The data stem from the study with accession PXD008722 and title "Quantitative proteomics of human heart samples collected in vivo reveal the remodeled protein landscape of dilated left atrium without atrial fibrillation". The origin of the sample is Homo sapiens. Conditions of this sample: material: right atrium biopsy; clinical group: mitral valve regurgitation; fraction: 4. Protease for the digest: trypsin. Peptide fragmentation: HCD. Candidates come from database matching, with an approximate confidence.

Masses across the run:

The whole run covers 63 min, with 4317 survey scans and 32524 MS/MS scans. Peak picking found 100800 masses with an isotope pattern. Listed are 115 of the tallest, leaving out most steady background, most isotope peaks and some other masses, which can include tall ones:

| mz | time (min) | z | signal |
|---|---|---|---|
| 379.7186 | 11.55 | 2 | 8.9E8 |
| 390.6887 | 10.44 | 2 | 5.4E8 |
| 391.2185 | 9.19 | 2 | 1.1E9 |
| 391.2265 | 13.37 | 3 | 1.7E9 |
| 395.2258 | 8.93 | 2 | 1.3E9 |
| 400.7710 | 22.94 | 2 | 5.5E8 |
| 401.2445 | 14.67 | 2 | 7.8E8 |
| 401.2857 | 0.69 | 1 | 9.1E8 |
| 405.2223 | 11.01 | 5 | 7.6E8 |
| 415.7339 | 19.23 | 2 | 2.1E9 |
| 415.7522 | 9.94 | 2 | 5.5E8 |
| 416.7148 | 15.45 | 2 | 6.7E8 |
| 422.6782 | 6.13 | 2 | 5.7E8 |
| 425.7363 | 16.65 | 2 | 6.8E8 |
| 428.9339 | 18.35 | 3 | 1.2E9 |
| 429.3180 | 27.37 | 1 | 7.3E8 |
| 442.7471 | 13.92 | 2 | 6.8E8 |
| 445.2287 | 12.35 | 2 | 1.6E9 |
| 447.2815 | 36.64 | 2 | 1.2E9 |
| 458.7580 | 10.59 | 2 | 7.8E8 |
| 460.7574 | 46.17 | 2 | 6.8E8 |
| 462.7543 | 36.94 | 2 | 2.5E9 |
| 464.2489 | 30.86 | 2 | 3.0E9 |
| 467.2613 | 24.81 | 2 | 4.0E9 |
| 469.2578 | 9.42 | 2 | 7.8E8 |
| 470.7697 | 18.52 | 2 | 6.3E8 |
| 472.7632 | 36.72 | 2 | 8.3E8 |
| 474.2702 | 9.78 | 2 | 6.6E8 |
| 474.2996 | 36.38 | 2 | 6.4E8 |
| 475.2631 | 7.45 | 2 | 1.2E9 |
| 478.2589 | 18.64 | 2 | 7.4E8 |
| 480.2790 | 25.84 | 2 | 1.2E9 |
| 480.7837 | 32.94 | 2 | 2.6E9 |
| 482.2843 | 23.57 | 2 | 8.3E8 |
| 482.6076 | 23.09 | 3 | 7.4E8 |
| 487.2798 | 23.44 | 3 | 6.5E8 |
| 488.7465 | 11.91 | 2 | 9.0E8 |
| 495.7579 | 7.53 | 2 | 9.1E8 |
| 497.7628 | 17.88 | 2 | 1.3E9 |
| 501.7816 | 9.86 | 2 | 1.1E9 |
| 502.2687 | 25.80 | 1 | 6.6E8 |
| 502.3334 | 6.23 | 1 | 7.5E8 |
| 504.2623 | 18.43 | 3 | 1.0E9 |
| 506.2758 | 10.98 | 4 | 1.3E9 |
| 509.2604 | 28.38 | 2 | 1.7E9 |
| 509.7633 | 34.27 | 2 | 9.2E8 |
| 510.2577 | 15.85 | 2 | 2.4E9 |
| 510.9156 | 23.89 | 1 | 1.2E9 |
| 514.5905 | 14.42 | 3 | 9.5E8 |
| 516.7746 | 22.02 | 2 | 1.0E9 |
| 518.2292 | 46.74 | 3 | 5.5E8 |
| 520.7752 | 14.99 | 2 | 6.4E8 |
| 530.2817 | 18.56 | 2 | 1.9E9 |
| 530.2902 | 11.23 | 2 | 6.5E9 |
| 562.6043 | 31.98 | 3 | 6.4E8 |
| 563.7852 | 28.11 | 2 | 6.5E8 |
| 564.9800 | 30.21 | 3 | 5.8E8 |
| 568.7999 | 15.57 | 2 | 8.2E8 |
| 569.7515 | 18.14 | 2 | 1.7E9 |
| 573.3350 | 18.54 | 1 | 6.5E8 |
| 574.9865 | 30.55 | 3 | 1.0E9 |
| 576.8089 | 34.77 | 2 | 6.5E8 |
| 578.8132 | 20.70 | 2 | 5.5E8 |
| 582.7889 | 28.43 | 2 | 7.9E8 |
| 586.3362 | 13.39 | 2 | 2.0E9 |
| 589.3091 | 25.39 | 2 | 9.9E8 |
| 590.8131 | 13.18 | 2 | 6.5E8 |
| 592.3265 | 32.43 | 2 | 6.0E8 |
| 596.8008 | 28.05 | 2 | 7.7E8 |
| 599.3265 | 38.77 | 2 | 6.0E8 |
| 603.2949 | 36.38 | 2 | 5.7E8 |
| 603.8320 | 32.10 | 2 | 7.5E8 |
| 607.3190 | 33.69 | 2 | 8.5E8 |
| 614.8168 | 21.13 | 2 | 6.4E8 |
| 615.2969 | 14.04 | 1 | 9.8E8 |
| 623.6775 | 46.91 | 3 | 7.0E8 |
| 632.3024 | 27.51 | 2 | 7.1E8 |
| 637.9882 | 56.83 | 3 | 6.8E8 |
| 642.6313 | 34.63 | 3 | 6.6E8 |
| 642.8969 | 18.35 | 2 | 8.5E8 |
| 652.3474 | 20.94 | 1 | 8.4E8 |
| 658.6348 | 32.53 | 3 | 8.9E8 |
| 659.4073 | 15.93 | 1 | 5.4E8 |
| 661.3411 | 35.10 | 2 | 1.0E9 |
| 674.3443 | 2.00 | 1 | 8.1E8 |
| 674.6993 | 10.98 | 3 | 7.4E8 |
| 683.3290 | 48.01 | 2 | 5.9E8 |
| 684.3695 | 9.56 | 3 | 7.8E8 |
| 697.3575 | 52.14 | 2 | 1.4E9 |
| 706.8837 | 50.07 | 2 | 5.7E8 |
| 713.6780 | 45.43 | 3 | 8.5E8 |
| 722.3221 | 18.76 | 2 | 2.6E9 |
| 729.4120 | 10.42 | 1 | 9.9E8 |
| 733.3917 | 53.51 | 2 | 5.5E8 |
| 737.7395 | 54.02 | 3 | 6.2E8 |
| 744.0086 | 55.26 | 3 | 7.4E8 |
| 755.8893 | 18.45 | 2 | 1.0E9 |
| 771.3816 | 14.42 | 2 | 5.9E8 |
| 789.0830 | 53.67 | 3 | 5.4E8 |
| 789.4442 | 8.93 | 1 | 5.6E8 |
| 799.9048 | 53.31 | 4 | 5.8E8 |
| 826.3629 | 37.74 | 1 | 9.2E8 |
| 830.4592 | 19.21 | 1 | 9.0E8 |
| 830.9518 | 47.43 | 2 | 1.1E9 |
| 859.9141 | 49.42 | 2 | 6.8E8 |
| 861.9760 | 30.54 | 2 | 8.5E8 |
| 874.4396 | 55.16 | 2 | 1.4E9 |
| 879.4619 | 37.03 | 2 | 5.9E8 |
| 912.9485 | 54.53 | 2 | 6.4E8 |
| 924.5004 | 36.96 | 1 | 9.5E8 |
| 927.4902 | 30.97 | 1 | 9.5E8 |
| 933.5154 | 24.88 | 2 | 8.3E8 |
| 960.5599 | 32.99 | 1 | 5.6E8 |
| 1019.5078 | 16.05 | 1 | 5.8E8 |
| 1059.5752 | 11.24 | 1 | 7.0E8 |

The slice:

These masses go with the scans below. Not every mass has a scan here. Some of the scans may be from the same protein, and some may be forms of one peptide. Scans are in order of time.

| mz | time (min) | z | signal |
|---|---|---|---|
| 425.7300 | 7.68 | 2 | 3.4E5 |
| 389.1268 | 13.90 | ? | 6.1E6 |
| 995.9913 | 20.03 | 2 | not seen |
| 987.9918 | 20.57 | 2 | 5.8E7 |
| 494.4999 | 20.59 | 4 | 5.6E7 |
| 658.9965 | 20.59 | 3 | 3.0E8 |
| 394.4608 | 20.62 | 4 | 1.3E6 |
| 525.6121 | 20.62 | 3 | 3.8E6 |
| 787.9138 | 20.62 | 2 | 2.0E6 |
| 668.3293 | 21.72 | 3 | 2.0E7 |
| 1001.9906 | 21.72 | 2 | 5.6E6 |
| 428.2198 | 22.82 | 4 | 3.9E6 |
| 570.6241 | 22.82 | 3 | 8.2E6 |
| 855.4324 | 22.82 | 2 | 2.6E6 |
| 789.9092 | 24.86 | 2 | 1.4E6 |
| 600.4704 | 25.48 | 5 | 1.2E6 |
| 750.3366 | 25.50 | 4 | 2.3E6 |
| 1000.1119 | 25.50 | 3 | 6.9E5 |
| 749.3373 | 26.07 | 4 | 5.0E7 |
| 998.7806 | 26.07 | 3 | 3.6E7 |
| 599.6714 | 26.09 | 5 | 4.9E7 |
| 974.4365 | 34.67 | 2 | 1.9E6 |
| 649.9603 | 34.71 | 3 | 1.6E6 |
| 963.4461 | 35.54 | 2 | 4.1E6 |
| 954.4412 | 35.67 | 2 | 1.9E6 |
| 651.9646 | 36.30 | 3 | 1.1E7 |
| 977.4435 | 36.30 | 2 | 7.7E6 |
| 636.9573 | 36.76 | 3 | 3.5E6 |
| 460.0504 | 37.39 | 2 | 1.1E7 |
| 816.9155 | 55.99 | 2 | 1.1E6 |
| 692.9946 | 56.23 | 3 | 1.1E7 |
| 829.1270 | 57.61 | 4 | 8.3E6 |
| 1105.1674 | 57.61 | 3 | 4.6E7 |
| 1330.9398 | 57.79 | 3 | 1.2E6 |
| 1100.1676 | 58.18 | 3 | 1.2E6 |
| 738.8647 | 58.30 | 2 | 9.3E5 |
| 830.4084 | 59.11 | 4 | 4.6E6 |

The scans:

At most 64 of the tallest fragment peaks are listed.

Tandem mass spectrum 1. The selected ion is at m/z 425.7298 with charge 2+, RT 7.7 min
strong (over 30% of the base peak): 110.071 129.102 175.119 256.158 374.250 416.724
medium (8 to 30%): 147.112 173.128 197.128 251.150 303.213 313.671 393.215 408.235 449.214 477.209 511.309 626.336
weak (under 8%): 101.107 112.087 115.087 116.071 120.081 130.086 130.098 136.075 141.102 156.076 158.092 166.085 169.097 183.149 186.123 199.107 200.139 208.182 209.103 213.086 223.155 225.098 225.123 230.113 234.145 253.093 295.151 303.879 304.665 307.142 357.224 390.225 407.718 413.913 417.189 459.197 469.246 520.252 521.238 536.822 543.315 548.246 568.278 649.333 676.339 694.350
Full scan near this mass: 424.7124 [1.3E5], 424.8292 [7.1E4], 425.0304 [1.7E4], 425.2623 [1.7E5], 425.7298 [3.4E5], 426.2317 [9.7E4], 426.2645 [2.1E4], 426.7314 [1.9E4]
Ranking:
#1 [-17.0265]-QLDHAKR 99%
From: Vacuolar protein sorting-associated protein 53 homolog (VPS53, Q5VIR6)
Assigned peaks: 101.107 (imm K), 110.071 (imm H), 112.087 (imm R-NH3), 158.092 (y1-NH3), 175.119 (y1), 197.128 (a2), 200.139 (internal AK), 209.103 (internal HA), 225.098 (internal DH-CO), 225.123 (b2), 253.093 (internal DH), 256.158 (y4^2), 303.213 (y2), 304.665 (y5-H2O^2), 313.671 (y5^2), 357.224 (y3-NH3), 374.250 (y3), 416.724 (precursor-H2O^2), 449.214 (a4), 459.197 (b4-H2O), 477.209 (b4), 511.309 (y4), 520.252 (a5), 548.246 (b5), 626.336 (y5), 676.339 (b6)

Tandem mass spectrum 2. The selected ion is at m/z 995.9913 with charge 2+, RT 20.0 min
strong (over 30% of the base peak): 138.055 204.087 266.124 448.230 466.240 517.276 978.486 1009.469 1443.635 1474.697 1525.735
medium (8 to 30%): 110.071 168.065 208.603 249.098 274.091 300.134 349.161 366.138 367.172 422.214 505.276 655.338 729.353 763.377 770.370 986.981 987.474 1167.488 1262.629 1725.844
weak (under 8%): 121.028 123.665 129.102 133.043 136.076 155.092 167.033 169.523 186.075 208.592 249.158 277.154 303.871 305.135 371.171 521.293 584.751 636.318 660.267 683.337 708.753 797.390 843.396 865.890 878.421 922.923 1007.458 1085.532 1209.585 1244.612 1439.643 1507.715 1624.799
Ranking:
#1 HQTVPQNTGGKNPDPW[+15.9949]AK 35%
From: Serotransferrin (TF, P02787), if the peptide is right
Assigned peaks: 110.071 (imm H), 129.102 (y1-H2O), 249.098 (b2-NH3), 266.124 (b2), 300.134 (internal PW[+15.9949]), 349.161 (b3-H2O), 367.172 (b3), 371.171 (internal PW[+15.9949]A), 448.230 (b4-H2O), 466.240 (b4), 517.276 (y4), 729.353 (y6), 763.377 (y14^2), 843.396 (y7), 986.981 (precursor-H2O^2), 987.474 (precursor-NH3^2), 1085.532 (y10), 1244.612 (b12-H2O), 1262.629 (b12), 1474.697 (b14), 1507.715 (y14-H2O), 1525.735 (y14), 1624.799 (y15), 1725.844 (y16)

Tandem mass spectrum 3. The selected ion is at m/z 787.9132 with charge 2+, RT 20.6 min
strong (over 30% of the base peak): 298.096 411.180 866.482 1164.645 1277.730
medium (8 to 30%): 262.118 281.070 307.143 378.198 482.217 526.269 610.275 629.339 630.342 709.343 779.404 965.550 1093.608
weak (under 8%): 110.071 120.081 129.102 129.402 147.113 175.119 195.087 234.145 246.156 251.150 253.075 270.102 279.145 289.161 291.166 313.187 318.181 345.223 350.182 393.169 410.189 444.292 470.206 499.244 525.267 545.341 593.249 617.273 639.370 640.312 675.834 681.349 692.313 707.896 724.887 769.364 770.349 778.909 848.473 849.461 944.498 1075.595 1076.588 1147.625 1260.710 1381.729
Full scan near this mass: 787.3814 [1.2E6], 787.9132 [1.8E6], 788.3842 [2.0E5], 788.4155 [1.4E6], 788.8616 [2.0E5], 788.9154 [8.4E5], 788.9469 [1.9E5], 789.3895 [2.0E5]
Ranking:
#1 C[+57.0215]HLAQVPSHTVVAR 99%
From: Serotransferrin (TF, P02787)
Assigned peaks: 110.071 (imm H), 175.119 (y1), 246.156 (y2), 251.150 (internal HL), 270.102 (a2), 298.096 (b2), 313.187 (internal LAQ), 345.223 (y3), 393.169 (b3-H2O), 411.180 (b3), 444.292 (y4), 482.217 (b4), 545.341 (y5), 593.249 (b5-NH3), 610.275 (b5), 639.370 (y12^2), 681.349 (a6), 692.313 (b6-NH3), 707.896 (y13^2), 709.343 (b6), 778.909 (precursor-H2O^2), 779.404 (precursor-NH3^2), 848.473 (y8-H2O), 849.461 (y8-NH3), 866.482 (y8), 965.550 (y9), 1075.595 (y10-H2O), 1076.588 (y10-NH3), 1093.608 (y10), 1147.625 (y11-NH3), 1164.645 (y11), 1260.710 (y12-NH3), 1277.730 (y12)

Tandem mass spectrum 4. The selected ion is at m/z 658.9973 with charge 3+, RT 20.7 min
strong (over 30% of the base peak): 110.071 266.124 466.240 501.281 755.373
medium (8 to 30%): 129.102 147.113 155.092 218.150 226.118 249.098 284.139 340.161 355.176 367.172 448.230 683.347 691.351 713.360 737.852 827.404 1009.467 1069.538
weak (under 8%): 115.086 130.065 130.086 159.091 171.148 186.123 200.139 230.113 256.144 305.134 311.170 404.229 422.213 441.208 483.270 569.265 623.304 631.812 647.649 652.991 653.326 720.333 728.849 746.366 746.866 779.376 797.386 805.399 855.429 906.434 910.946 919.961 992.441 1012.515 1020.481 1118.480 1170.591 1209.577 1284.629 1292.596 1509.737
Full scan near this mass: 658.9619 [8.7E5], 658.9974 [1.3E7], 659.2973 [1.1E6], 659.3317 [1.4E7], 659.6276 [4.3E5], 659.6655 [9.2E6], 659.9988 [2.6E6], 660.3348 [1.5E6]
Ranking:
#1 HQTVPQNTGGKNPDPWAK 99%
From: Serotransferrin (TF, P02787)
Assigned peaks: 110.071 (imm H), 129.102 (y1-H2O), 130.086 (y1-NH3), 147.113 (y1), 159.091 (imm W), 186.123 (internal GK), 200.139 (y2-H2O), 218.150 (y2), 226.118 (internal PQ), 230.113 (internal QT), 249.098 (b2-NH3), 256.144 (internal PW-CO), 266.124 (b2), 284.139 (internal PW), 340.161 (internal PQN), 355.176 (internal PWA), 367.172 (b3), 404.229 (y3), 441.208 (internal PQNT), 448.230 (b4-H2O), 466.240 (b4), 483.270 (y4-H2O), 501.281 (y4), 623.304 (b12-NH3^2), 631.812 (b12^2), 652.991 (precursor-H2O^3), 653.326 (precursor-NH3^3), 691.351 (b6), 713.360 (y6), 728.849 (b14-H2O^2), 737.852 (b14^2), 746.366 (y14-H2O^2), 746.866 (y14-NH3^2), 755.373 (y14^2), 805.399 (b7), 827.404 (y7), 855.429 (y16^2), 906.434 (b8), 910.946 (y17-NH3^2), 1012.515 (y9), 1020.481 (b10), 1069.538 (y10), 1170.591 (y11), 1284.629 (y12), 1509.737 (y14)

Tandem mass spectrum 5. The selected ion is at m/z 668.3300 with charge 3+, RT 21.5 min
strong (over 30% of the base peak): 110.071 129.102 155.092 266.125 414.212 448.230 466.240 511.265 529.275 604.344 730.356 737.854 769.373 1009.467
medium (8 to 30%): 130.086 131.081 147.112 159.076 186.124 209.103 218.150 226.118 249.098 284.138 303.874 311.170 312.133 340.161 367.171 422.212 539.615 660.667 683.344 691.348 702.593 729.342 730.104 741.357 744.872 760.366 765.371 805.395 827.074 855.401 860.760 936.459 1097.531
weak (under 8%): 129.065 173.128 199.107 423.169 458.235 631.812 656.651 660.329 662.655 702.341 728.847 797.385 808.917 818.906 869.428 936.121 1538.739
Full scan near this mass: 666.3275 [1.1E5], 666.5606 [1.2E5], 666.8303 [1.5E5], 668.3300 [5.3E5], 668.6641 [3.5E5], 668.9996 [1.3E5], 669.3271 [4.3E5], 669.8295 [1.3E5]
Ranking: none found

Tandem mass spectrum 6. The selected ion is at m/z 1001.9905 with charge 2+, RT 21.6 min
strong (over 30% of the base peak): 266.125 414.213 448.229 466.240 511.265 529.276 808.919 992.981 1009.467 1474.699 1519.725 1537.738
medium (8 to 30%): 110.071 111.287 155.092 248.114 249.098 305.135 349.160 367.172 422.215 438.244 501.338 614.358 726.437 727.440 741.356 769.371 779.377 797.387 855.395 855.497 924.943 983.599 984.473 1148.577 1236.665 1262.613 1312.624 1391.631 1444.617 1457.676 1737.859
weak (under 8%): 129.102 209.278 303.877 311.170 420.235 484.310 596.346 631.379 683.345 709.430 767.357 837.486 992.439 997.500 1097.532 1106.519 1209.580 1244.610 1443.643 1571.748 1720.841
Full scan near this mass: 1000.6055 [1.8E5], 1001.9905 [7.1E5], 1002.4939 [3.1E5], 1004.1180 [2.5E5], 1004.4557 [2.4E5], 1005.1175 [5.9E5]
Ranking: unidentified

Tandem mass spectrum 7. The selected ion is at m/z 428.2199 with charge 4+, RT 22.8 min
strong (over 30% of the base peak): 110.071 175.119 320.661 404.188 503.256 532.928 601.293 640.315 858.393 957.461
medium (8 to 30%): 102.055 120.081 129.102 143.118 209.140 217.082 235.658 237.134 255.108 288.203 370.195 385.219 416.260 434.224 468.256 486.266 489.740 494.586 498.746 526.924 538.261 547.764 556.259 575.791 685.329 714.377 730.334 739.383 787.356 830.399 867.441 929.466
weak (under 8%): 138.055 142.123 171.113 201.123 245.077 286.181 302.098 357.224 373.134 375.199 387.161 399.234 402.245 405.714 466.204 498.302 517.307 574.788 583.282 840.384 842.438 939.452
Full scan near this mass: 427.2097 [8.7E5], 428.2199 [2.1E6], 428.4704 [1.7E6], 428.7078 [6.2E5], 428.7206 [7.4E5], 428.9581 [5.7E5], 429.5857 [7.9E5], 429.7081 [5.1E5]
Ranking:
#1 IDRLTDEGAVHVNDR 99%
From: Protein transport protein Sec24B (SEC24B, O95487)
Assigned peaks: 102.055 (imm E), 110.071 (imm H), 143.118 (internal AV-CO), 171.113 (internal AV), 175.119 (y1), 201.123 (a2), 209.140 (internal VH-CO), 217.082 (internal TD), 237.134 (internal VH), 245.077 (internal DE), 302.098 (internal DEG), 320.661 (y5^2), 357.224 (a3), 370.195 (y6^2), 373.134 (internal DEGA), 385.219 (b3), 387.161 (y3-NH3), 404.188 (y3), 405.714 (y7^2), 434.224 (y8^2), 466.204 (internal HVND), 486.266 (internal DRLT), 489.740 (y9-H2O^2), 494.586 (y13^3), 498.302 (b4), 498.746 (y9^2), 503.256 (y4), 532.928 (y14^3), 556.259 (y10^2), 640.315 (y5), 714.377 (b6), 739.383 (y6), 867.441 (y8)

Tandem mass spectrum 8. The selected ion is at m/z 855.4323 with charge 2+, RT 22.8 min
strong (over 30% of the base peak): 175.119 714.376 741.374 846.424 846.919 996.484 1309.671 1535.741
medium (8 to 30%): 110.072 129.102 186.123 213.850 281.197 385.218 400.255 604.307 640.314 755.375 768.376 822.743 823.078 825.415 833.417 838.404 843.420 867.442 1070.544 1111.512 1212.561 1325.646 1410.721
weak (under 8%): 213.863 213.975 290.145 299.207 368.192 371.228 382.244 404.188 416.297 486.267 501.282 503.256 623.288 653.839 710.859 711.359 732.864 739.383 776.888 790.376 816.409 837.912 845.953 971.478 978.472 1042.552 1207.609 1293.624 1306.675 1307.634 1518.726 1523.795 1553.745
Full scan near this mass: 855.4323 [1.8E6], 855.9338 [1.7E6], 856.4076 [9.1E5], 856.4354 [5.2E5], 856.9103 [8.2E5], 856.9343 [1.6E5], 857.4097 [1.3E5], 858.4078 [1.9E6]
Same neutral mass as scan 7, in a different charge state and at about the same time. Recurring here: scan 7's b3, b6, y1, y3, y4, y5, y6 and y8.
Ranking:
#1 IDRLTDEGAVHVNDR 99%
From: Protein transport protein Sec24B (SEC24B, O95487)
Assigned peaks: 110.072 (imm H), 175.119 (y1), 290.145 (y2), 368.192 (b3-NH3), 385.218 (b3), 404.188 (y3), 486.267 (internal DRLT), 503.256 (y4), 604.307 (b11^2), 623.288 (y5-NH3), 640.314 (y5), 653.839 (b12^2), 710.859 (b13^2), 711.359 (b13^2 M+1), 714.376 (b6), 732.864 (y13-NH3^2), 739.383 (y6), 741.374 (y13^2), 768.376 (b14^2), 790.376 (y14-NH3^2), 825.415 (b7-H2O), 843.420 (b7), 846.424 (precursor-H2O^2), 846.919 (precursor-NH3^2), 867.442 (y8), 971.478 (b9), 978.472 (y9-H2O), 996.484 (y9), 1042.552 (a10), 1070.544 (b10), 1111.512 (y10), 1207.609 (b11), 1212.561 (y11), 1306.675 (b12), 1307.634 (y12-H2O), 1325.646 (y12), 1518.726 (b14-NH3), 1535.741 (b14)

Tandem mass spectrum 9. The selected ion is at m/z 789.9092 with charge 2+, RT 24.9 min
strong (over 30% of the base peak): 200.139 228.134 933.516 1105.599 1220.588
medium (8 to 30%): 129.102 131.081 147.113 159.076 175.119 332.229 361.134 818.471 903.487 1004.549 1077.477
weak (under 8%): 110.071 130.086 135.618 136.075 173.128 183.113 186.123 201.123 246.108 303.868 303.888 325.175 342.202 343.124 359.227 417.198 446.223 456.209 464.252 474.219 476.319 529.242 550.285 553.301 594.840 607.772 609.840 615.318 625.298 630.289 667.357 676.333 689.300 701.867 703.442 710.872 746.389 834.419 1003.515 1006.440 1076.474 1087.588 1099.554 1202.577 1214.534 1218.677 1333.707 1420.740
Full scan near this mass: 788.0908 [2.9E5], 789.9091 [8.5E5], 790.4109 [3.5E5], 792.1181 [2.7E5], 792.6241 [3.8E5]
Ranking: unknown

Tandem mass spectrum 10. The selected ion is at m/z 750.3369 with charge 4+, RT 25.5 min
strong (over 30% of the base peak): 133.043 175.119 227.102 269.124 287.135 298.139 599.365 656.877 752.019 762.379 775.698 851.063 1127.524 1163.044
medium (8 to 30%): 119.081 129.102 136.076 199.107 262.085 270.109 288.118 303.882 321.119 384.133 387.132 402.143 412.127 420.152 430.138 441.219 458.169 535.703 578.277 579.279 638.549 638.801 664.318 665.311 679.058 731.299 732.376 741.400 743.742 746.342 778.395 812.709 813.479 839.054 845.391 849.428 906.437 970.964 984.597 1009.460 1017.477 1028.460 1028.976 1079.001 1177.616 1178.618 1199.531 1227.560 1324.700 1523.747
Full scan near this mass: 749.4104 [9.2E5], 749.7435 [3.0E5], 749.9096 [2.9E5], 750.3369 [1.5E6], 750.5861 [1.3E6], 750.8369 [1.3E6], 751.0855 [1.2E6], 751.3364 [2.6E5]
Ranking:
#1 EGTC[+57.0215]PEAPTDEC[+57.0215]KPVKW[+3.9949]C[+57.0215]ALSHHER 90%
From: Serotransferrin (TF, P02787)
Assigned peaks: 133.043 (imm C(cam)), 175.119 (y1), 199.107 (internal PT), 227.102 (internal PE), 262.085 (internal TC[+57.0215]), 270.109 (b3-H2O), 287.135 (y2-NH3), 288.118 (b3), 298.139 (internal PEA), 387.132 (internal C[+57.0215]PE), 430.138 (b4-H2O), 441.219 (y3), 458.169 (internal C[+57.0215]PEA), 578.277 (y4), 664.318 (y10^2), 665.311 (y5), 731.299 (internal PTDEC[+57.0215]K), 752.019 (y18^3), 762.379 (y12^2), 775.698 (y19^3), 778.395 (y6), 849.428 (y7), 851.063 (y21^3), 906.437 (y14^2), 970.964 (y15^2), 1009.460 (y8), 1079.001 (y17^2), 1127.524 (y18^2), 1163.044 (y19^2), 1199.531 (y9), 1227.560 (y20^2), 1523.747 (y12)

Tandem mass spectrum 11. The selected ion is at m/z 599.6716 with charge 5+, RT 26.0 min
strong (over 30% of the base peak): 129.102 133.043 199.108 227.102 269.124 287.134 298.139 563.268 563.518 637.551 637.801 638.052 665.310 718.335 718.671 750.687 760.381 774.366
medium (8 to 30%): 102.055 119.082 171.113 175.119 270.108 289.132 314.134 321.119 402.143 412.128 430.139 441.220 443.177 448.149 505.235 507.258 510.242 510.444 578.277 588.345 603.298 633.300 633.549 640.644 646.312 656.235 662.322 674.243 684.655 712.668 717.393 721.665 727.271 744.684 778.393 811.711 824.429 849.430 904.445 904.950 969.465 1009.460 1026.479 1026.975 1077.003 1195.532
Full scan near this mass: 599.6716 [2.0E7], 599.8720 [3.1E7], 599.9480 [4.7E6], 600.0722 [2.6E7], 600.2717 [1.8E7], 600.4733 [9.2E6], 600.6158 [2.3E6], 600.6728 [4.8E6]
Against scan 10, this peptide measures about 4.00 Da lighter. Shared peaks include that scan's y1, y3, y4, y5, y6, y7 and y8. Moved by the same mass, divided by the ion's charge: that scan's y9 to 1195.532, y10^2 to 662.322, y12^2 to 760.381, y14^2 to 904.445, y17^2 to 1077.003.
Ranking:
#1 EGTC[+57.0215]PEAPTDEC[+57.0215]KPVKWC[+57.0215]ALSHHER 99%
From: Serotransferrin (TF, P02787)
Assigned peaks: 102.055 (a1), 133.043 (imm C(cam)), 171.113 (internal PT-CO), 175.119 (y1), 199.108 (internal PT), 227.102 (internal PE), 270.108 (b3-H2O), 287.134 (y2-NH3), 289.132 (internal C[+57.0215]K), 298.139 (internal PEA), 314.134 (internal PTD), 430.139 (b4-H2O), 441.220 (y3), 443.177 (internal PTDE), 448.149 (b4), 505.235 (y8^2), 507.258 (y12^3), 578.277 (y4), 603.298 (y14^3), 646.312 (y15^3), 656.235 (b6-H2O), 662.322 (y10^2), 665.310 (y5), 674.243 (b6), 684.655 (y16^3), 718.335 (y17^3), 718.671 (y17^3 M+1), 727.271 (b7-H2O), 750.687 (y18^3), 760.381 (y12^2), 774.366 (y19^3), 778.393 (y6), 824.429 (y13^2), 849.430 (y7), 904.445 (y14^2), 904.950 (y14^2 M+1), 1009.460 (y8), 1026.479 (y16^2), 1026.975 (y16^2 M+1), 1077.003 (y17^2), 1195.532 (y9)

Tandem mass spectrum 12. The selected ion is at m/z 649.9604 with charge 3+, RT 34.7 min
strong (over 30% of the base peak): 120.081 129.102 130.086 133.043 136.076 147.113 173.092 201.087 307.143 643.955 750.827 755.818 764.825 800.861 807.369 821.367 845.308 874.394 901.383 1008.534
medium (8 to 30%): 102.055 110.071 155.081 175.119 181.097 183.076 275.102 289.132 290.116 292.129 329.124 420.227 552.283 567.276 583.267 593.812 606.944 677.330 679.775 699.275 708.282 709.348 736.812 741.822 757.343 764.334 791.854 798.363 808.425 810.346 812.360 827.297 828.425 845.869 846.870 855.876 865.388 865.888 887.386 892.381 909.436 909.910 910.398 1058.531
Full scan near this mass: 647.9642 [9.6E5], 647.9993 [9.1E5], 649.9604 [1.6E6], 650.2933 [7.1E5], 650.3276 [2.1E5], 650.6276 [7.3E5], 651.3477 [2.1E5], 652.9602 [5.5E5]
Ranking:
#1 EAFSC[+57.0215]IDQNRDGIIC[+57.0215]K + a sodium ion in place of a proton (+21.982 Da) (site open) 90%
From: Myosin regulatory light chain 2, atrial isoform (MYL7, Q01449)
Assigned peaks: 102.055 (a1), 120.081 (imm F), 129.102 (y1-H2O), 130.086 (y1-NH3), 133.043 (imm C(cam)), 147.113 (y1), 173.092 (a2), 183.076 (b2-H2O), 201.087 (b2), 289.132 (y2-H2O), 290.116 (y2-NH3), 307.143 (y2), 420.227 (y3), 552.283 (y9^2), 583.267 (y14^3), 606.944 (y15^3), 643.955 (precursor-H2O^3), 677.330 (y11^2), 679.775 (b11^2), 699.275 (b12-H2O^2), 708.282 (b12^2), 755.818 (b13-H2O^2), 757.343 (y12^2), 764.825 (b13^2), 791.854 (y13-H2O^2), 800.861 (y13^2), 812.360 (b14-H2O^2), 821.367 (b14^2), 827.297 (b7-H2O), 845.308 (b7), 865.388 (y14-H2O^2), 865.888 (y14-NH3^2), 874.394 (y14^2), 892.381 (b15-H2O^2), 901.383 (b15^2), 909.910 (y15^2)

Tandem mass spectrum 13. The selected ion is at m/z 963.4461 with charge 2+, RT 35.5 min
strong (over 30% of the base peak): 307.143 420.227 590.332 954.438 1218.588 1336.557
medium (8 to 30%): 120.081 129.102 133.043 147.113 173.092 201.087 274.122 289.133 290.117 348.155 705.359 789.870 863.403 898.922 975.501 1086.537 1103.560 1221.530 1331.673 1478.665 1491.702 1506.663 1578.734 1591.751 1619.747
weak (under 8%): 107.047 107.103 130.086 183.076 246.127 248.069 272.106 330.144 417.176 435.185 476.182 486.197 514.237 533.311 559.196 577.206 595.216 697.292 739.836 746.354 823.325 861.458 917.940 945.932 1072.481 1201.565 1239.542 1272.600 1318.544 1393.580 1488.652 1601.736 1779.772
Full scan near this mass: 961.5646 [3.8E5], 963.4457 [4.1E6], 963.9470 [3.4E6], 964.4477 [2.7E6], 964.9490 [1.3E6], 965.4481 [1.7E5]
Against scan 12, the neutral mass is about 21.98 Da lighter. Shared peaks include scan 12's b2, y1, y2 and y3. Moved by the same mass, divided by the ion's charge: scan 12's b7 to 823.325, b12^2 to 697.292, y12^2 to 746.354, y13^2 to 789.870, y14^2 to 863.403.
Ranking:
#1 EAFSC[+57.0215]IDQNRDGIIC[+57.0215]K 99%
From: Myosin regulatory light chain 2, atrial isoform (MYL7, Q01449)
Assigned peaks: 120.081 (imm F), 129.102 (y1-H2O), 130.086 (y1-NH3), 133.043 (imm C(cam)), 147.113 (y1), 173.092 (a2), 183.076 (b2-H2O), 201.087 (b2), 246.127 (internal C[+57.0215]I-CO), 248.069 (internal SC[+57.0215]), 274.122 (internal C[+57.0215]I), 289.133 (y2-H2O), 290.117 (y2-NH3), 307.143 (y2), 330.144 (b3-H2O), 348.155 (b3), 417.176 (b4-H2O), 420.227 (y3), 435.185 (b4), 476.182 (internal SC[+57.0215]ID), 514.237 (internal DQNR), 533.311 (y4), 577.206 (b5-H2O), 590.332 (y5), 595.216 (b5), 697.292 (b12^2), 705.359 (y6), 746.354 (y12^2), 789.870 (y13^2), 823.325 (b7), 861.458 (y7), 863.403 (y14^2), 898.922 (y15^2), 954.438 (precursor-H2O^2), 975.501 (y8), 1086.537 (y9-NH3), 1103.560 (y9), 1201.565 (y10-NH3), 1218.588 (y10), 1221.530 (b10), 1318.544 (b11-H2O), 1331.673 (y11), 1336.557 (b11), 1393.580 (b12), 1478.665 (a13), 1488.652 (b13-H2O), 1491.702 (y12), 1506.663 (b13), 1578.734 (y13), 1591.751 (a14), 1601.736 (b14-H2O), 1619.747 (b14), 1779.772 (b15)

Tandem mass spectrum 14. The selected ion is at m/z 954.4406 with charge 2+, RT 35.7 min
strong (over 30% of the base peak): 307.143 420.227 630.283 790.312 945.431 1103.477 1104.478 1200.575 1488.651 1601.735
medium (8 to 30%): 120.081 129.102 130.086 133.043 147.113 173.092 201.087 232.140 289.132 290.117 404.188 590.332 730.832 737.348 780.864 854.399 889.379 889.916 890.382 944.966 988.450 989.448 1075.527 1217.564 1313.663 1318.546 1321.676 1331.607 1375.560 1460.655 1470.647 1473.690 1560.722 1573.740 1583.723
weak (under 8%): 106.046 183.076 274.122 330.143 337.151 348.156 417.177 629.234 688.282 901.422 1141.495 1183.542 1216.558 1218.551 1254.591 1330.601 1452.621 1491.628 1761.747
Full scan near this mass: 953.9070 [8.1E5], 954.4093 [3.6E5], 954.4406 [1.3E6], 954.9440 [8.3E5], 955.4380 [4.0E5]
Ranking:
#1 EAFSC[+57.0215]IDQNRD[-18.0106]GIIC[+57.0215]K 45%
#2 EAFSC[+57.0215]ID[-18.0106]QNRDGIIC[+57.0215]K 45%
Same sequence; the site is what is uncertain.
From: Myosin regulatory light chain 2, atrial isoform (MYL7, Q01449)
Assigned peaks for the first candidate: 120.081 (imm F), 129.102 (y1-H2O), 130.086 (y1-NH3), 133.043 (imm C(cam)), 147.113 (y1), 173.092 (a2), 183.076 (b2-H2O), 201.087 (b2), 274.122 (internal C[+57.0215]I), 289.132 (y2-H2O), 290.117 (y2-NH3), 307.143 (y2), 330.143 (b3-H2O), 348.156 (b3), 417.177 (b4-H2O), 420.227 (y3), 590.332 (y5), 688.282 (b12^2), 737.348 (y12^2), 780.864 (y13^2), 854.399 (y14^2), 889.916 (y15^2), 945.431 (precursor-H2O^2), 1183.542 (y10-NH3), 1200.575 (y10), 1313.663 (y11), 1318.546 (b11), 1375.560 (b12), 1460.655 (a13), 1470.647 (b13-H2O), 1473.690 (y12), 1488.651 (b13), 1560.722 (y13), 1573.740 (a14), 1583.723 (b14-H2O), 1601.735 (b14)

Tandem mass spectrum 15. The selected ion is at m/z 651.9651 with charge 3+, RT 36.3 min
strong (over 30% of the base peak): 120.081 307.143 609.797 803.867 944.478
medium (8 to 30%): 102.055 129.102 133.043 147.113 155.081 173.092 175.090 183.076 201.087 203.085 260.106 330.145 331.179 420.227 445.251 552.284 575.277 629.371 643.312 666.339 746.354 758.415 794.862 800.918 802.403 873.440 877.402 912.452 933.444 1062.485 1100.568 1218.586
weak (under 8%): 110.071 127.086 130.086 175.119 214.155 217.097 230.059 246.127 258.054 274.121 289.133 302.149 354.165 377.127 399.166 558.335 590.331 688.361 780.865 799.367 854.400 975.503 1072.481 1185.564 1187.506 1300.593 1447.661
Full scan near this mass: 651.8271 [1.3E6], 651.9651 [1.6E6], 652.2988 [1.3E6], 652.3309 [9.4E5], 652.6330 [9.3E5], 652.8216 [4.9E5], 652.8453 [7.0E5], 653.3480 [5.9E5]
Relative to scan 13, this peptide measures about 28.00 Da heavier. Recurring here: that scan's b2, y1, y2, y3, y5, y8, y10 and y12^2. Moved by the same mass, divided by the ion's charge: scan 13's y13^2 to 803.867, y14^2 to 877.402.
Ranking:
#1 EAFS[+27.9949]C[+57.0215]IDQNRDGIIC[+57.0215]K 90%
From: Myosin regulatory light chain 2, atrial isoform (MYL7, Q01449)
Assigned peaks: 102.055 (a1), 120.081 (imm F), 129.102 (y1-H2O), 130.086 (y1-NH3), 133.043 (imm C(cam)), 147.113 (y1), 173.092 (a2), 183.076 (b2-H2O), 201.087 (b2), 246.127 (internal C[+57.0215]I-CO), 274.121 (internal C[+57.0215]I), 289.133 (y2-H2O), 307.143 (y2), 330.145 (b3-H2O), 420.227 (y3), 552.284 (y9^2), 590.331 (y5), 609.797 (y10^2), 666.339 (y11^2), 746.354 (y12^2), 794.862 (y13-H2O^2), 803.867 (y13^2), 877.402 (y14^2), 975.503 (y8), 1218.586 (y10)

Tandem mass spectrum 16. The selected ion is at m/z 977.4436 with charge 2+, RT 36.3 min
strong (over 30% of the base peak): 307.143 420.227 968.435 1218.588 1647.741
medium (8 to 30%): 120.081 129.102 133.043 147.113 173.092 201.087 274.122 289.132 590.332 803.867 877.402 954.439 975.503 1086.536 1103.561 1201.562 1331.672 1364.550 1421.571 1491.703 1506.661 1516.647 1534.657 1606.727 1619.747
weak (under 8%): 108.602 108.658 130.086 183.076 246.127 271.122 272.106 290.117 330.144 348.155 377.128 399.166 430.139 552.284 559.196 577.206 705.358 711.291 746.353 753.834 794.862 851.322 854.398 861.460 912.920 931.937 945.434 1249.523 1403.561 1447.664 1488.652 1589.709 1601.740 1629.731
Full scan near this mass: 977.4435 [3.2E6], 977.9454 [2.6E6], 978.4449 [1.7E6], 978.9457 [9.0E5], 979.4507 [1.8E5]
The same neutral mass as scan 15, in a different charge state and at about the same time. Shared peaks include that scan's y3, y5, y8, y9^2, y10, y12^2, y13^2 and y14^2.
Ranking:
#1 EAFS[+27.9949]C[+57.0215]IDQNRDGIIC[+57.0215]K 90%
From: Myosin regulatory light chain 2, atrial isoform (MYL7, Q01449)
Assigned peaks: 120.081 (imm F), 129.102 (y1-H2O), 130.086 (y1-NH3), 133.043 (imm C(cam)), 147.113 (y1), 173.092 (a2), 183.076 (b2-H2O), 201.087 (b2), 246.127 (internal C[+57.0215]I-CO), 274.122 (internal C[+57.0215]I), 289.132 (y2-H2O), 290.117 (y2-NH3), 307.143 (y2), 330.144 (b3-H2O), 348.155 (b3), 420.227 (y3), 552.284 (y9^2), 590.332 (y5), 705.358 (y6), 711.291 (b12^2), 746.353 (y12^2), 794.862 (y13-H2O^2), 803.867 (y13^2), 851.322 (b7), 861.460 (y7), 877.402 (y14^2), 912.920 (y15^2), 968.435 (precursor-H2O^2), 975.503 (y8), 1086.536 (y9-NH3), 1103.561 (y9), 1201.562 (y10-NH3), 1218.588 (y10), 1249.523 (b10), 1331.672 (y11), 1364.550 (b11), 1403.561 (b12-H2O), 1421.571 (b12), 1491.703 (y12), 1506.661 (a13), 1516.647 (b13-H2O), 1534.657 (b13), 1589.709 (y13-NH3), 1606.727 (y13), 1619.747 (a14), 1629.731 (b14-H2O), 1647.741 (b14)

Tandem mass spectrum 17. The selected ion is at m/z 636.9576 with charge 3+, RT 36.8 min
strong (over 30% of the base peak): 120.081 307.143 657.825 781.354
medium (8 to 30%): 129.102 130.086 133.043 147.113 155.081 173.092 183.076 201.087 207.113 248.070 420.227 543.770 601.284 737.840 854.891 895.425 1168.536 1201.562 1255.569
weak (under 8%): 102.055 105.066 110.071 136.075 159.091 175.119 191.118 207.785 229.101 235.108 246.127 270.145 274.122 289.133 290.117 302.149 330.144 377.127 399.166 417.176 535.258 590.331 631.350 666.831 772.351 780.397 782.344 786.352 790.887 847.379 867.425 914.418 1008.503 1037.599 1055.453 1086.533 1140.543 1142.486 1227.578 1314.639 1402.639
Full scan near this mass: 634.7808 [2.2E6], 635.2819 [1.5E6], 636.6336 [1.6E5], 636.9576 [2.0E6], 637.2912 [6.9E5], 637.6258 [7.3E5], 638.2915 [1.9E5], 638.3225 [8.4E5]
Against scan 13, the neutral mass is about 17.03 Da lighter. The peaks in common include scan 13's b2, y1, y2, y3 and y5. Moved by the same mass, divided by the ion's charge: that scan's y9 to 1086.533, y10 to 1201.562, y11 to 1314.639, y12^2 to 737.840, y13^2 to 781.354.
Ranking:
#1 EAFSC[+57.0215]IDQN[-17.0265]RDGIIC[+57.0215]K 55%
#2 EAFSC[+57.0215]IDQ[-17.0265]NRDGIIC[+57.0215]K 20%
Same sequence; the site is what is uncertain.
From: Myosin regulatory light chain 2, atrial isoform (MYL7, Q01449), if the peptide is right
Assigned peaks for the first candidate: 102.055 (a1), 120.081 (imm F), 129.102 (y1-H2O), 130.086 (y1-NH3), 133.043 (imm C(cam)), 147.113 (y1), 173.092 (a2), 183.076 (b2-H2O), 201.087 (b2), 207.113 (internal FS-CO), 235.108 (internal FS), 246.127 (internal C[+57.0215]I-CO), 248.070 (internal SC[+57.0215]), 274.122 (internal C[+57.0215]I), 289.133 (y2-H2O), 290.117 (y2-NH3), 307.143 (y2), 330.144 (b3-H2O), 417.176 (b4-H2O), 420.227 (y3), 535.258 (y9-NH3^2), 543.770 (y9^2), 590.331 (y5), 601.284 (y10^2), 657.825 (y11^2), 737.840 (y12^2), 772.351 (y13-H2O^2), 781.354 (y13^2), 854.891 (y14^2), 1086.533 (y9), 1201.562 (y10), 1314.639 (y11)

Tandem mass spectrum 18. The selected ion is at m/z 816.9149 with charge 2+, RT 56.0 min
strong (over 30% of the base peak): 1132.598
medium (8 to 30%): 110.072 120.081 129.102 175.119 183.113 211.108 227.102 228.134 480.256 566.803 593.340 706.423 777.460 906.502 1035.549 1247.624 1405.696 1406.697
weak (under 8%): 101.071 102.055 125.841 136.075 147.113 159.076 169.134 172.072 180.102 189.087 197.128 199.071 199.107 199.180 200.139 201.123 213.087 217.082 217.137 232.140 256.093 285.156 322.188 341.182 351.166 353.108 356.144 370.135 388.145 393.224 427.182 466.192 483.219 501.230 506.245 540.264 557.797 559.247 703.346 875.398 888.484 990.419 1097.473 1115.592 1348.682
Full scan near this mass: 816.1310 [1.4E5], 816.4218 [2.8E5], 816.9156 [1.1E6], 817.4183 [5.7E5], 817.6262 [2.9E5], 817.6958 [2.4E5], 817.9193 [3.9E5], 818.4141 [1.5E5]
Ranking:
#1 LNGTDPEEAILSAFR 99%
From: Myosin regulatory light chain 2, atrial isoform (MYL7, Q01449)
Assigned peaks: 102.055 (imm E), 120.081 (imm F), 159.076 (internal GT), 172.072 (internal NG), 175.119 (y1), 183.113 (internal LS-H2O), 189.087 (internal TD-CO), 199.071 (internal TD-H2O), 199.107 (internal PE-CO), 200.139 (a2), 201.123 (internal LS), 211.108 (b2-NH3), 213.087 (internal DP), 217.082 (internal TD), 227.102 (internal PE), 228.134 (b2), 285.156 (b3), 322.188 (y2), 356.144 (internal PEE), 388.145 (internal NGTD), 393.224 (y3), 427.182 (internal PEEA), 480.256 (y4), 483.219 (b5-H2O), 501.230 (b5), 540.264 (internal PEEAI), 557.797 (y10-H2O^2), 566.803 (y10^2), 593.340 (y5), 703.346 (y13^2), 706.423 (y6), 777.460 (y7), 906.502 (y8), 1035.549 (y9), 1132.598 (y10), 1247.624 (y11), 1348.682 (y12), 1405.696 (y13), 1406.697 (y13 M+1)

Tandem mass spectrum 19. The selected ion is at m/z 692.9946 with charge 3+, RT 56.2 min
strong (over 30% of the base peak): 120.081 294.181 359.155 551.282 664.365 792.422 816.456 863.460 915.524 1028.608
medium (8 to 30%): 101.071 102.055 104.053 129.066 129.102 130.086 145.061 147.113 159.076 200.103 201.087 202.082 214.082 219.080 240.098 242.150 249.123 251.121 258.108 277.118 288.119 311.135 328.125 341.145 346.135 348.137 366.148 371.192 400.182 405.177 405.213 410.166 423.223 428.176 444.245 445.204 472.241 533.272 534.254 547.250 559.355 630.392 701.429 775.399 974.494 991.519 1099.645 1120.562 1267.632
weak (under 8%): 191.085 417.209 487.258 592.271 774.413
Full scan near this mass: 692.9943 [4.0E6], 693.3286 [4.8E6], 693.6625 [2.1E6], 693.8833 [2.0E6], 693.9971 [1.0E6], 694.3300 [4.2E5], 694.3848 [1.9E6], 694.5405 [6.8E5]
Ranking:
#1 GSSNVFSMFEQAQIQEFK 99%
From: Myosin regulatory light chain 2, atrial isoform (MYL7, Q01449)
Assigned peaks: 101.071 (imm Q), 102.055 (imm E), 104.053 (imm M), 120.081 (imm F), 129.102 (y1-H2O), 130.086 (y1-NH3), 145.061 (b2), 147.113 (y1), 191.085 (internal SM-CO), 200.103 (internal QA), 202.082 (internal SN), 214.082 (b3-H2O), 219.080 (internal SM), 240.098 (internal EQ-H2O), 242.150 (internal QI), 249.123 (internal FE-CO), 258.108 (internal EQ), 277.118 (internal FE), 294.181 (y2), 328.125 (b4-H2O), 346.135 (b4), 348.137 (internal FSM-H2O), 366.148 (internal FSM), 371.192 (internal IQE), 405.177 (internal FEQ), 405.213 (y3-H2O), 417.209 (a5), 423.223 (y3), 428.176 (b5-NH3), 445.204 (b5), 487.258 (y8-H2O^2), 533.272 (y4-H2O), 534.254 (y4-NH3), 551.282 (y4), 592.271 (b6), 664.365 (y5), 774.413 (y6-H2O), 775.399 (y6-NH3), 792.422 (y6), 863.460 (y7), 974.494 (y8-NH3), 991.519 (y8), 1120.562 (y9), 1267.632 (y10)
Probably mixed in: TGEAIVDAALSALR/2 at m/z 693.88, with 159.076 (b2), 288.119 (b3), 359.155 (b4), 472.241 (b5), 559.355 (y5), 630.392 (y6), 701.429 (y7), 816.456 (y8), 915.524 (y9), 1028.608 (y10), 1099.645 (y11)

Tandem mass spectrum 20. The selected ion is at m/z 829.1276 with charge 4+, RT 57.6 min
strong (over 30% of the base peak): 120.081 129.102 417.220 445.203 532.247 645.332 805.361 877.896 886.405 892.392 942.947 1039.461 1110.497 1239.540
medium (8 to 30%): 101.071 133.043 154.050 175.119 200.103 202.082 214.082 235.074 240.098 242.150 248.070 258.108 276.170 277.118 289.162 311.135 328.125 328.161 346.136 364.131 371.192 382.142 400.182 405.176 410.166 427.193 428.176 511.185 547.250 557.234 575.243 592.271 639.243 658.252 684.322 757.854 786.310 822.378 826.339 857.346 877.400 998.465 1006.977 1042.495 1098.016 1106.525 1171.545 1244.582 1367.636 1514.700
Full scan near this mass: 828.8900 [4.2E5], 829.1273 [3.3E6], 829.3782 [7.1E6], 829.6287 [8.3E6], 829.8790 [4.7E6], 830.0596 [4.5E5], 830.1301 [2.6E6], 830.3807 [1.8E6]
Compared with scan 19, this peptide measures about 1236.52 Da heavier. The peaks in common include that scan's b4, b5 and b6.
Ranking:
#1 GSSNVFSM[+15.9949]FEQAQIQEFKEAFSC[+57.0215]IDQNR 99%
From: Myosin regulatory light chain 2, atrial isoform (MYL7, Q01449)
Assigned peaks: 101.071 (imm Q), 120.081 (imm F), 133.043 (imm C(cam)), 175.119 (y1), 200.103 (internal QA), 202.082 (internal SN), 214.082 (b3-H2O), 235.074 (internal SM[+15.9949]), 240.098 (internal EQ-H2O), 242.150 (internal QI), 248.070 (internal SC[+57.0215]), 258.108 (internal EQ), 276.170 (internal FK), 277.118 (internal FE), 289.162 (y2), 328.125 (b4-H2O), 328.161 (internal QAQ), 346.136 (b4), 364.131 (internal FSM[+15.9949]-H2O), 371.192 (internal IQE), 382.142 (internal FSM[+15.9949]), 405.176 (internal FEQ), 417.220 (y3), 427.193 (b5-H2O), 428.176 (b5-NH3), 445.203 (b5), 511.185 (internal SM[+15.9949]FE), 532.247 (y4), 575.243 (b6-NH3), 592.271 (b6), 645.332 (y5), 684.322 (y11^2), 757.854 (y12^2), 805.361 (y6), 822.378 (y13^2), 826.339 (b8), 877.400 (y14-H2O^2), 877.896 (y14-NH3^2), 886.405 (y14^2), 892.392 (y7), 942.947 (y15^2), 998.465 (y16-NH3^2), 1006.977 (y16^2), 1039.461 (y8), 1042.495 (y17^2), 1098.016 (y18-NH3^2), 1106.525 (y18^2), 1110.497 (y9), 1239.540 (y10), 1244.582 (y20^2), 1367.636 (y11), 1514.700 (y12)

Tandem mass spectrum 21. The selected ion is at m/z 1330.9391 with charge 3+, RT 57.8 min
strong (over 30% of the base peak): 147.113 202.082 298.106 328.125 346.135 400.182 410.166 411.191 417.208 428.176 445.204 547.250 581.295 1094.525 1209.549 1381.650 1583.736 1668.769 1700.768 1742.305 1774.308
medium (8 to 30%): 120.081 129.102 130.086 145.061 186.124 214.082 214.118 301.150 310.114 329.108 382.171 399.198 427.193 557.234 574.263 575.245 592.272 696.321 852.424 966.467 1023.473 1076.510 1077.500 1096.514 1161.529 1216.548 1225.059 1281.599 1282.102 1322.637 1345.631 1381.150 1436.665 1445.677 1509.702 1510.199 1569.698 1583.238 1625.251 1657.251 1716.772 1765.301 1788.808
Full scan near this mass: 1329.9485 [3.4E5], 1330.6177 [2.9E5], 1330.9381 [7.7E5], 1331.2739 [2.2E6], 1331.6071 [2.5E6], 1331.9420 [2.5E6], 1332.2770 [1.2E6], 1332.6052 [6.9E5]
Compared with scan 20, the neutral mass is about 677.31 Da heavier. Recurring here: scan 20's b4, b5 and b6. Moved by the same mass: scan 20's y1 to 852.424 (y7 here), y2 to 966.467 (y8 here), y3 to 1094.525 (y9 here), y4 to 1209.549 (y10 here), y5 to 1322.637 (y11 here).
Ranking:
#1 GSSNVFSM[+15.9949]FEQAQIQEFKEAFSC[+57.0215]IDQNRDGIIC[+47.9847]K 90%
From: Myosin regulatory light chain 2, atrial isoform (MYL7, Q01449)
Assigned peaks: 120.081 (imm F), 129.102 (y1-H2O), 130.086 (y1-NH3), 145.061 (b2), 147.113 (y1), 186.124 (internal NV-CO), 202.082 (internal SN), 214.082 (b3-H2O), 214.118 (internal NV), 298.106 (y2), 301.150 (internal SNV), 328.125 (b4-H2O), 329.108 (b4-NH3), 346.135 (b4), 411.191 (y3), 417.208 (a5), 427.193 (b5-H2O), 428.176 (b5-NH3), 445.204 (b5), 574.263 (b6-H2O), 575.245 (b6-NH3), 581.295 (y5), 592.272 (b6), 696.321 (y6), 852.424 (y7), 966.467 (y8), 1076.510 (y9-H2O), 1077.500 (y9-NH3), 1094.525 (y9), 1096.514 (y18^2), 1209.549 (y10), 1216.548 (y20-NH3^2), 1225.059 (y20^2), 1281.599 (y21^2), 1282.102 (y21^2 M+1), 1322.637 (y11), 1345.631 (y22^2), 1381.150 (y23^2), 1381.650 (y23^2 M+1), 1436.665 (y24-NH3^2), 1509.702 (y25^2), 1510.199 (y25^2 M+1), 1569.698 (y13), 1583.238 (y26^2), 1583.736 (y26^2 M+1), 1716.772 (y14), 1765.301 (y29-NH3^2)

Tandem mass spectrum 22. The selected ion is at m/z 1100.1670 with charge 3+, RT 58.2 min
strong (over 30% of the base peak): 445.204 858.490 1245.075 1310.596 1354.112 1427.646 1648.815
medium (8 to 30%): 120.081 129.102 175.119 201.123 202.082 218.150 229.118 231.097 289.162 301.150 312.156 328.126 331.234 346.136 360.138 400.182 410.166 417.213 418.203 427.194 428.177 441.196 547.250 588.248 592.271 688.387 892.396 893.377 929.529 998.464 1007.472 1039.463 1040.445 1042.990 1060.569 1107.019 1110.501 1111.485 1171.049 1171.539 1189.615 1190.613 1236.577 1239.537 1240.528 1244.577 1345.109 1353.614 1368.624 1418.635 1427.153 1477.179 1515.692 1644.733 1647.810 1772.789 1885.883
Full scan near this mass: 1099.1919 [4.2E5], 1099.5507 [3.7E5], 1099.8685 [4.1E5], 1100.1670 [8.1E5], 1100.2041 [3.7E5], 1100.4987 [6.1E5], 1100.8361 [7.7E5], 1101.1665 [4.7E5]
Relative to scan 20, the neutral mass is about 15.00 Da lighter. Shared peaks include that scan's b4, b5, b6, y1 and y2.
Ranking:
#1 GSSNVFSMFEQAQIQEFKEAFSC[+57.0215]IDQ[+0.9840]NR 90%
#2 GSSNVFSMFEQAQIQEFKEAFSC[+57.0215]IDQN[+0.9840]R 10%
Same sequence; the site is what is uncertain.
From: Myosin regulatory light chain 2, atrial isoform (MYL7, Q01449)
Assigned peaks for the first candidate: 120.081 (imm F), 175.119 (y1), 201.123 (internal ID-CO), 202.082 (internal SN), 229.118 (internal ID), 289.162 (y2), 301.150 (internal SNV), 328.126 (b4-H2O), 346.136 (b4), 417.213 (a5), 418.203 (y3), 427.194 (b5-H2O), 428.177 (b5-NH3), 445.204 (b5), 592.271 (b6), 893.377 (y7), 998.464 (y16-H2O^2), 1007.472 (y16^2), 1040.445 (y8), 1042.990 (y17^2), 1107.019 (y18^2), 1111.485 (y9), 1171.539 (y19^2), 1240.528 (y10), 1245.075 (y20^2), 1310.596 (y21^2), 1345.109 (y22-H2O^2), 1354.112 (y22^2), 1368.624 (y11), 1418.635 (y23-H2O^2), 1427.646 (y23^2), 1477.179 (y24^2), 1515.692 (y12), 1644.733 (y13), 1772.789 (y14), 1885.883 (y15)

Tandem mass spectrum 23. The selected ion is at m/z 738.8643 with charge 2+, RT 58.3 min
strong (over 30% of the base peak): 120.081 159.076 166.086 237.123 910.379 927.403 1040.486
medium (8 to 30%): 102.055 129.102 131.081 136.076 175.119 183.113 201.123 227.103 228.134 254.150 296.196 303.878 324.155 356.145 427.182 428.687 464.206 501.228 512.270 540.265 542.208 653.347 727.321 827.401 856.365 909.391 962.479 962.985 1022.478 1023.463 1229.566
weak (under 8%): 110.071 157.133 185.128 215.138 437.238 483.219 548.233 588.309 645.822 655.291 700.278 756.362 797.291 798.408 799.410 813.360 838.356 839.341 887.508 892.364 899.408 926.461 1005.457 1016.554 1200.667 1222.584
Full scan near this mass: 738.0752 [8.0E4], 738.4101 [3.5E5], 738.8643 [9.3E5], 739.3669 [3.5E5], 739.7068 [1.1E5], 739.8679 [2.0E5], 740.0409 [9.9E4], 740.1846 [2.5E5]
Compared with scan 18, this peptide measures about 156.10 Da lighter. Recurring here: that scan's b2 and b5. Shifted by that mass: that scan's y2 to 166.086 (y1 here), y3 to 237.123 (y2 here), y4 to 324.155 (y3 here), y5 to 437.238 (y4 here).
Ranking:
#1 LNGTDPEEAILSAF 99%
From: Myosin regulatory light chain 2, atrial isoform (MYL7, Q01449)
Assigned peaks: 102.055 (imm E), 120.081 (imm F), 131.081 (internal GT-CO), 157.133 (internal AI-CO), 159.076 (internal GT), 166.086 (y1), 183.113 (internal LS-H2O), 185.128 (internal AI), 201.123 (internal LS), 227.103 (internal PE), 228.134 (b2), 237.123 (y2), 324.155 (y3), 356.145 (internal PEE), 427.182 (internal PEEA), 437.238 (y4), 483.219 (b5-H2O), 501.228 (b5), 540.265 (internal PEEAI), 653.347 (internal PEEAIL), 727.321 (b7), 838.356 (b8-H2O), 839.341 (b8-NH3), 856.365 (b8), 899.408 (a9), 909.391 (b9-H2O), 910.379 (b9-NH3), 927.403 (b9), 1022.478 (b10-H2O), 1023.463 (b10-NH3), 1040.486 (b10), 1222.584 (b12-H2O)

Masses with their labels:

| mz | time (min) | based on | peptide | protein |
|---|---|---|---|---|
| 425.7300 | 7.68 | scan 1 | [-17.0265]-QLDHAKR | VPS53 |
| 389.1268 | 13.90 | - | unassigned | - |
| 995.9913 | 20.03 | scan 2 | HQTVPQNTGGKNPDPW[+15.9949]AK (only a guess) | TF, if the peptide is right |
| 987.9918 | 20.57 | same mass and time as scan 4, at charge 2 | HQTVPQNTGGKNPDPWAK | TF |
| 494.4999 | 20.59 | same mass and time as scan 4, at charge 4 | HQTVPQNTGGKNPDPWAK | TF |
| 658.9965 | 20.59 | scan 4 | HQTVPQNTGGKNPDPWAK | TF |
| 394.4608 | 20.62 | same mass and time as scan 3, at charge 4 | C[+57.0215]HLAQVPSHTVVAR | TF |
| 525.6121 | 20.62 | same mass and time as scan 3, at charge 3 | C[+57.0215]HLAQVPSHTVVAR | TF |
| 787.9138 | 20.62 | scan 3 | C[+57.0215]HLAQVPSHTVVAR | TF |
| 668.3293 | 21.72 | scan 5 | unassigned | - |
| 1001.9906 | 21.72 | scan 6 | unassigned | - |
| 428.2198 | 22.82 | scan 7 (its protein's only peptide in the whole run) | IDRLTDEGAVHVNDR | SEC24B (rests on one peptide) |
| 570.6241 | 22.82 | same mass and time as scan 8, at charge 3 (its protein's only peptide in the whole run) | IDRLTDEGAVHVNDR | SEC24B (rests on one peptide) |
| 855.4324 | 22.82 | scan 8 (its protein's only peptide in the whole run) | IDRLTDEGAVHVNDR | SEC24B (rests on one peptide) |
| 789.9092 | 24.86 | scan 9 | unassigned | - |
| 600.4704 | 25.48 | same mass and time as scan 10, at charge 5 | EGTC[+57.0215]PEAPTDEC[+57.0215]KPVKW[+3.9949]C[+57.0215]ALSHHER | TF |
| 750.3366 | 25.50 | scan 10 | EGTC[+57.0215]PEAPTDEC[+57.0215]KPVKW[+3.9949]C[+57.0215]ALSHHER | TF |
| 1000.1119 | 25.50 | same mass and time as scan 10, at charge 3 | EGTC[+57.0215]PEAPTDEC[+57.0215]KPVKW[+3.9949]C[+57.0215]ALSHHER | TF |
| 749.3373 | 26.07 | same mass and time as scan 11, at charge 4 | EGTC[+57.0215]PEAPTDEC[+57.0215]KPVKWC[+57.0215]ALSHHER | TF |
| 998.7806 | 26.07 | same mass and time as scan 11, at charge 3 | EGTC[+57.0215]PEAPTDEC[+57.0215]KPVKWC[+57.0215]ALSHHER | TF |
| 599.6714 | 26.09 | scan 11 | EGTC[+57.0215]PEAPTDEC[+57.0215]KPVKWC[+57.0215]ALSHHER | TF |
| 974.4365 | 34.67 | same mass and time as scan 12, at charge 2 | EAFSC[+57.0215]IDQNRDGIIC[+57.0215]K with a sodium ion in place of a proton (+21.982 Da) (unlocalised) | MYL7 |
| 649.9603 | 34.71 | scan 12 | EAFSC[+57.0215]IDQNRDGIIC[+57.0215]K, carrying a sodium ion in place of a proton (+21.982 Da) at an undetermined site | MYL7 |
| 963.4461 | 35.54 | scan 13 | EAFSC[+57.0215]IDQNRDGIIC[+57.0215]K | MYL7 |
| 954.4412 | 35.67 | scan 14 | EAFSC[+57.0215]IDQNRD[-18.0106]GIIC[+57.0215]K (site uncertain) | MYL7 |
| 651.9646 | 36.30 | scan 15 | EAFS[+27.9949]C[+57.0215]IDQNRDGIIC[+57.0215]K | MYL7 |
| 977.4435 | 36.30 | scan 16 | EAFS[+27.9949]C[+57.0215]IDQNRDGIIC[+57.0215]K | MYL7 |
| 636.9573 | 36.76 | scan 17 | EAFSC[+57.0215]IDQN[-17.0265]RDGIIC[+57.0215]K (uncertain) | MYL7, if the peptide is right |
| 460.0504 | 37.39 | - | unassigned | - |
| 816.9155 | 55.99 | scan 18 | LNGTDPEEAILSAFR | MYL7 |
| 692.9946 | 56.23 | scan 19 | GSSNVFSMFEQAQIQEFK | MYL7 |
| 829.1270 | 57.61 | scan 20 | GSSNVFSM[+15.9949]FEQAQIQEFKEAFSC[+57.0215]IDQNR | MYL7 |
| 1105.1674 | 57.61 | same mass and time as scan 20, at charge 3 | GSSNVFSM[+15.9949]FEQAQIQEFKEAFSC[+57.0215]IDQNR | MYL7 |
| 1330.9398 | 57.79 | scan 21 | GSSNVFSM[+15.9949]FEQAQIQEFKEAFSC[+57.0215]IDQNRDGIIC[+47.9847]K | MYL7 |
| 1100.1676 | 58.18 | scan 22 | GSSNVFSMFEQAQIQEFKEAFSC[+57.0215]IDQ[+0.9840]NR (site uncertain) | MYL7 |
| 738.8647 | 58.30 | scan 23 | LNGTDPEEAILSAF | MYL7 |
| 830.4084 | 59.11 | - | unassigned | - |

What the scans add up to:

- Scans 3, 4, 10 and 11: 3 peptides of Serotransferrin (TF, P02787). These scans cover residues 260-273, 347-371 and 554-571 of its 698 residues. Scan 2 may belong here too.
- Scans 12, 13, 14, 15, 16, 18, 19, 20, 21, 22 and 23: 6 peptides of Myosin regulatory light chain 2, atrial isoform (MYL7, Q01449). These scans cover residues 21-54 and 98-112 of its 175 residues. Scan 17 may belong here too.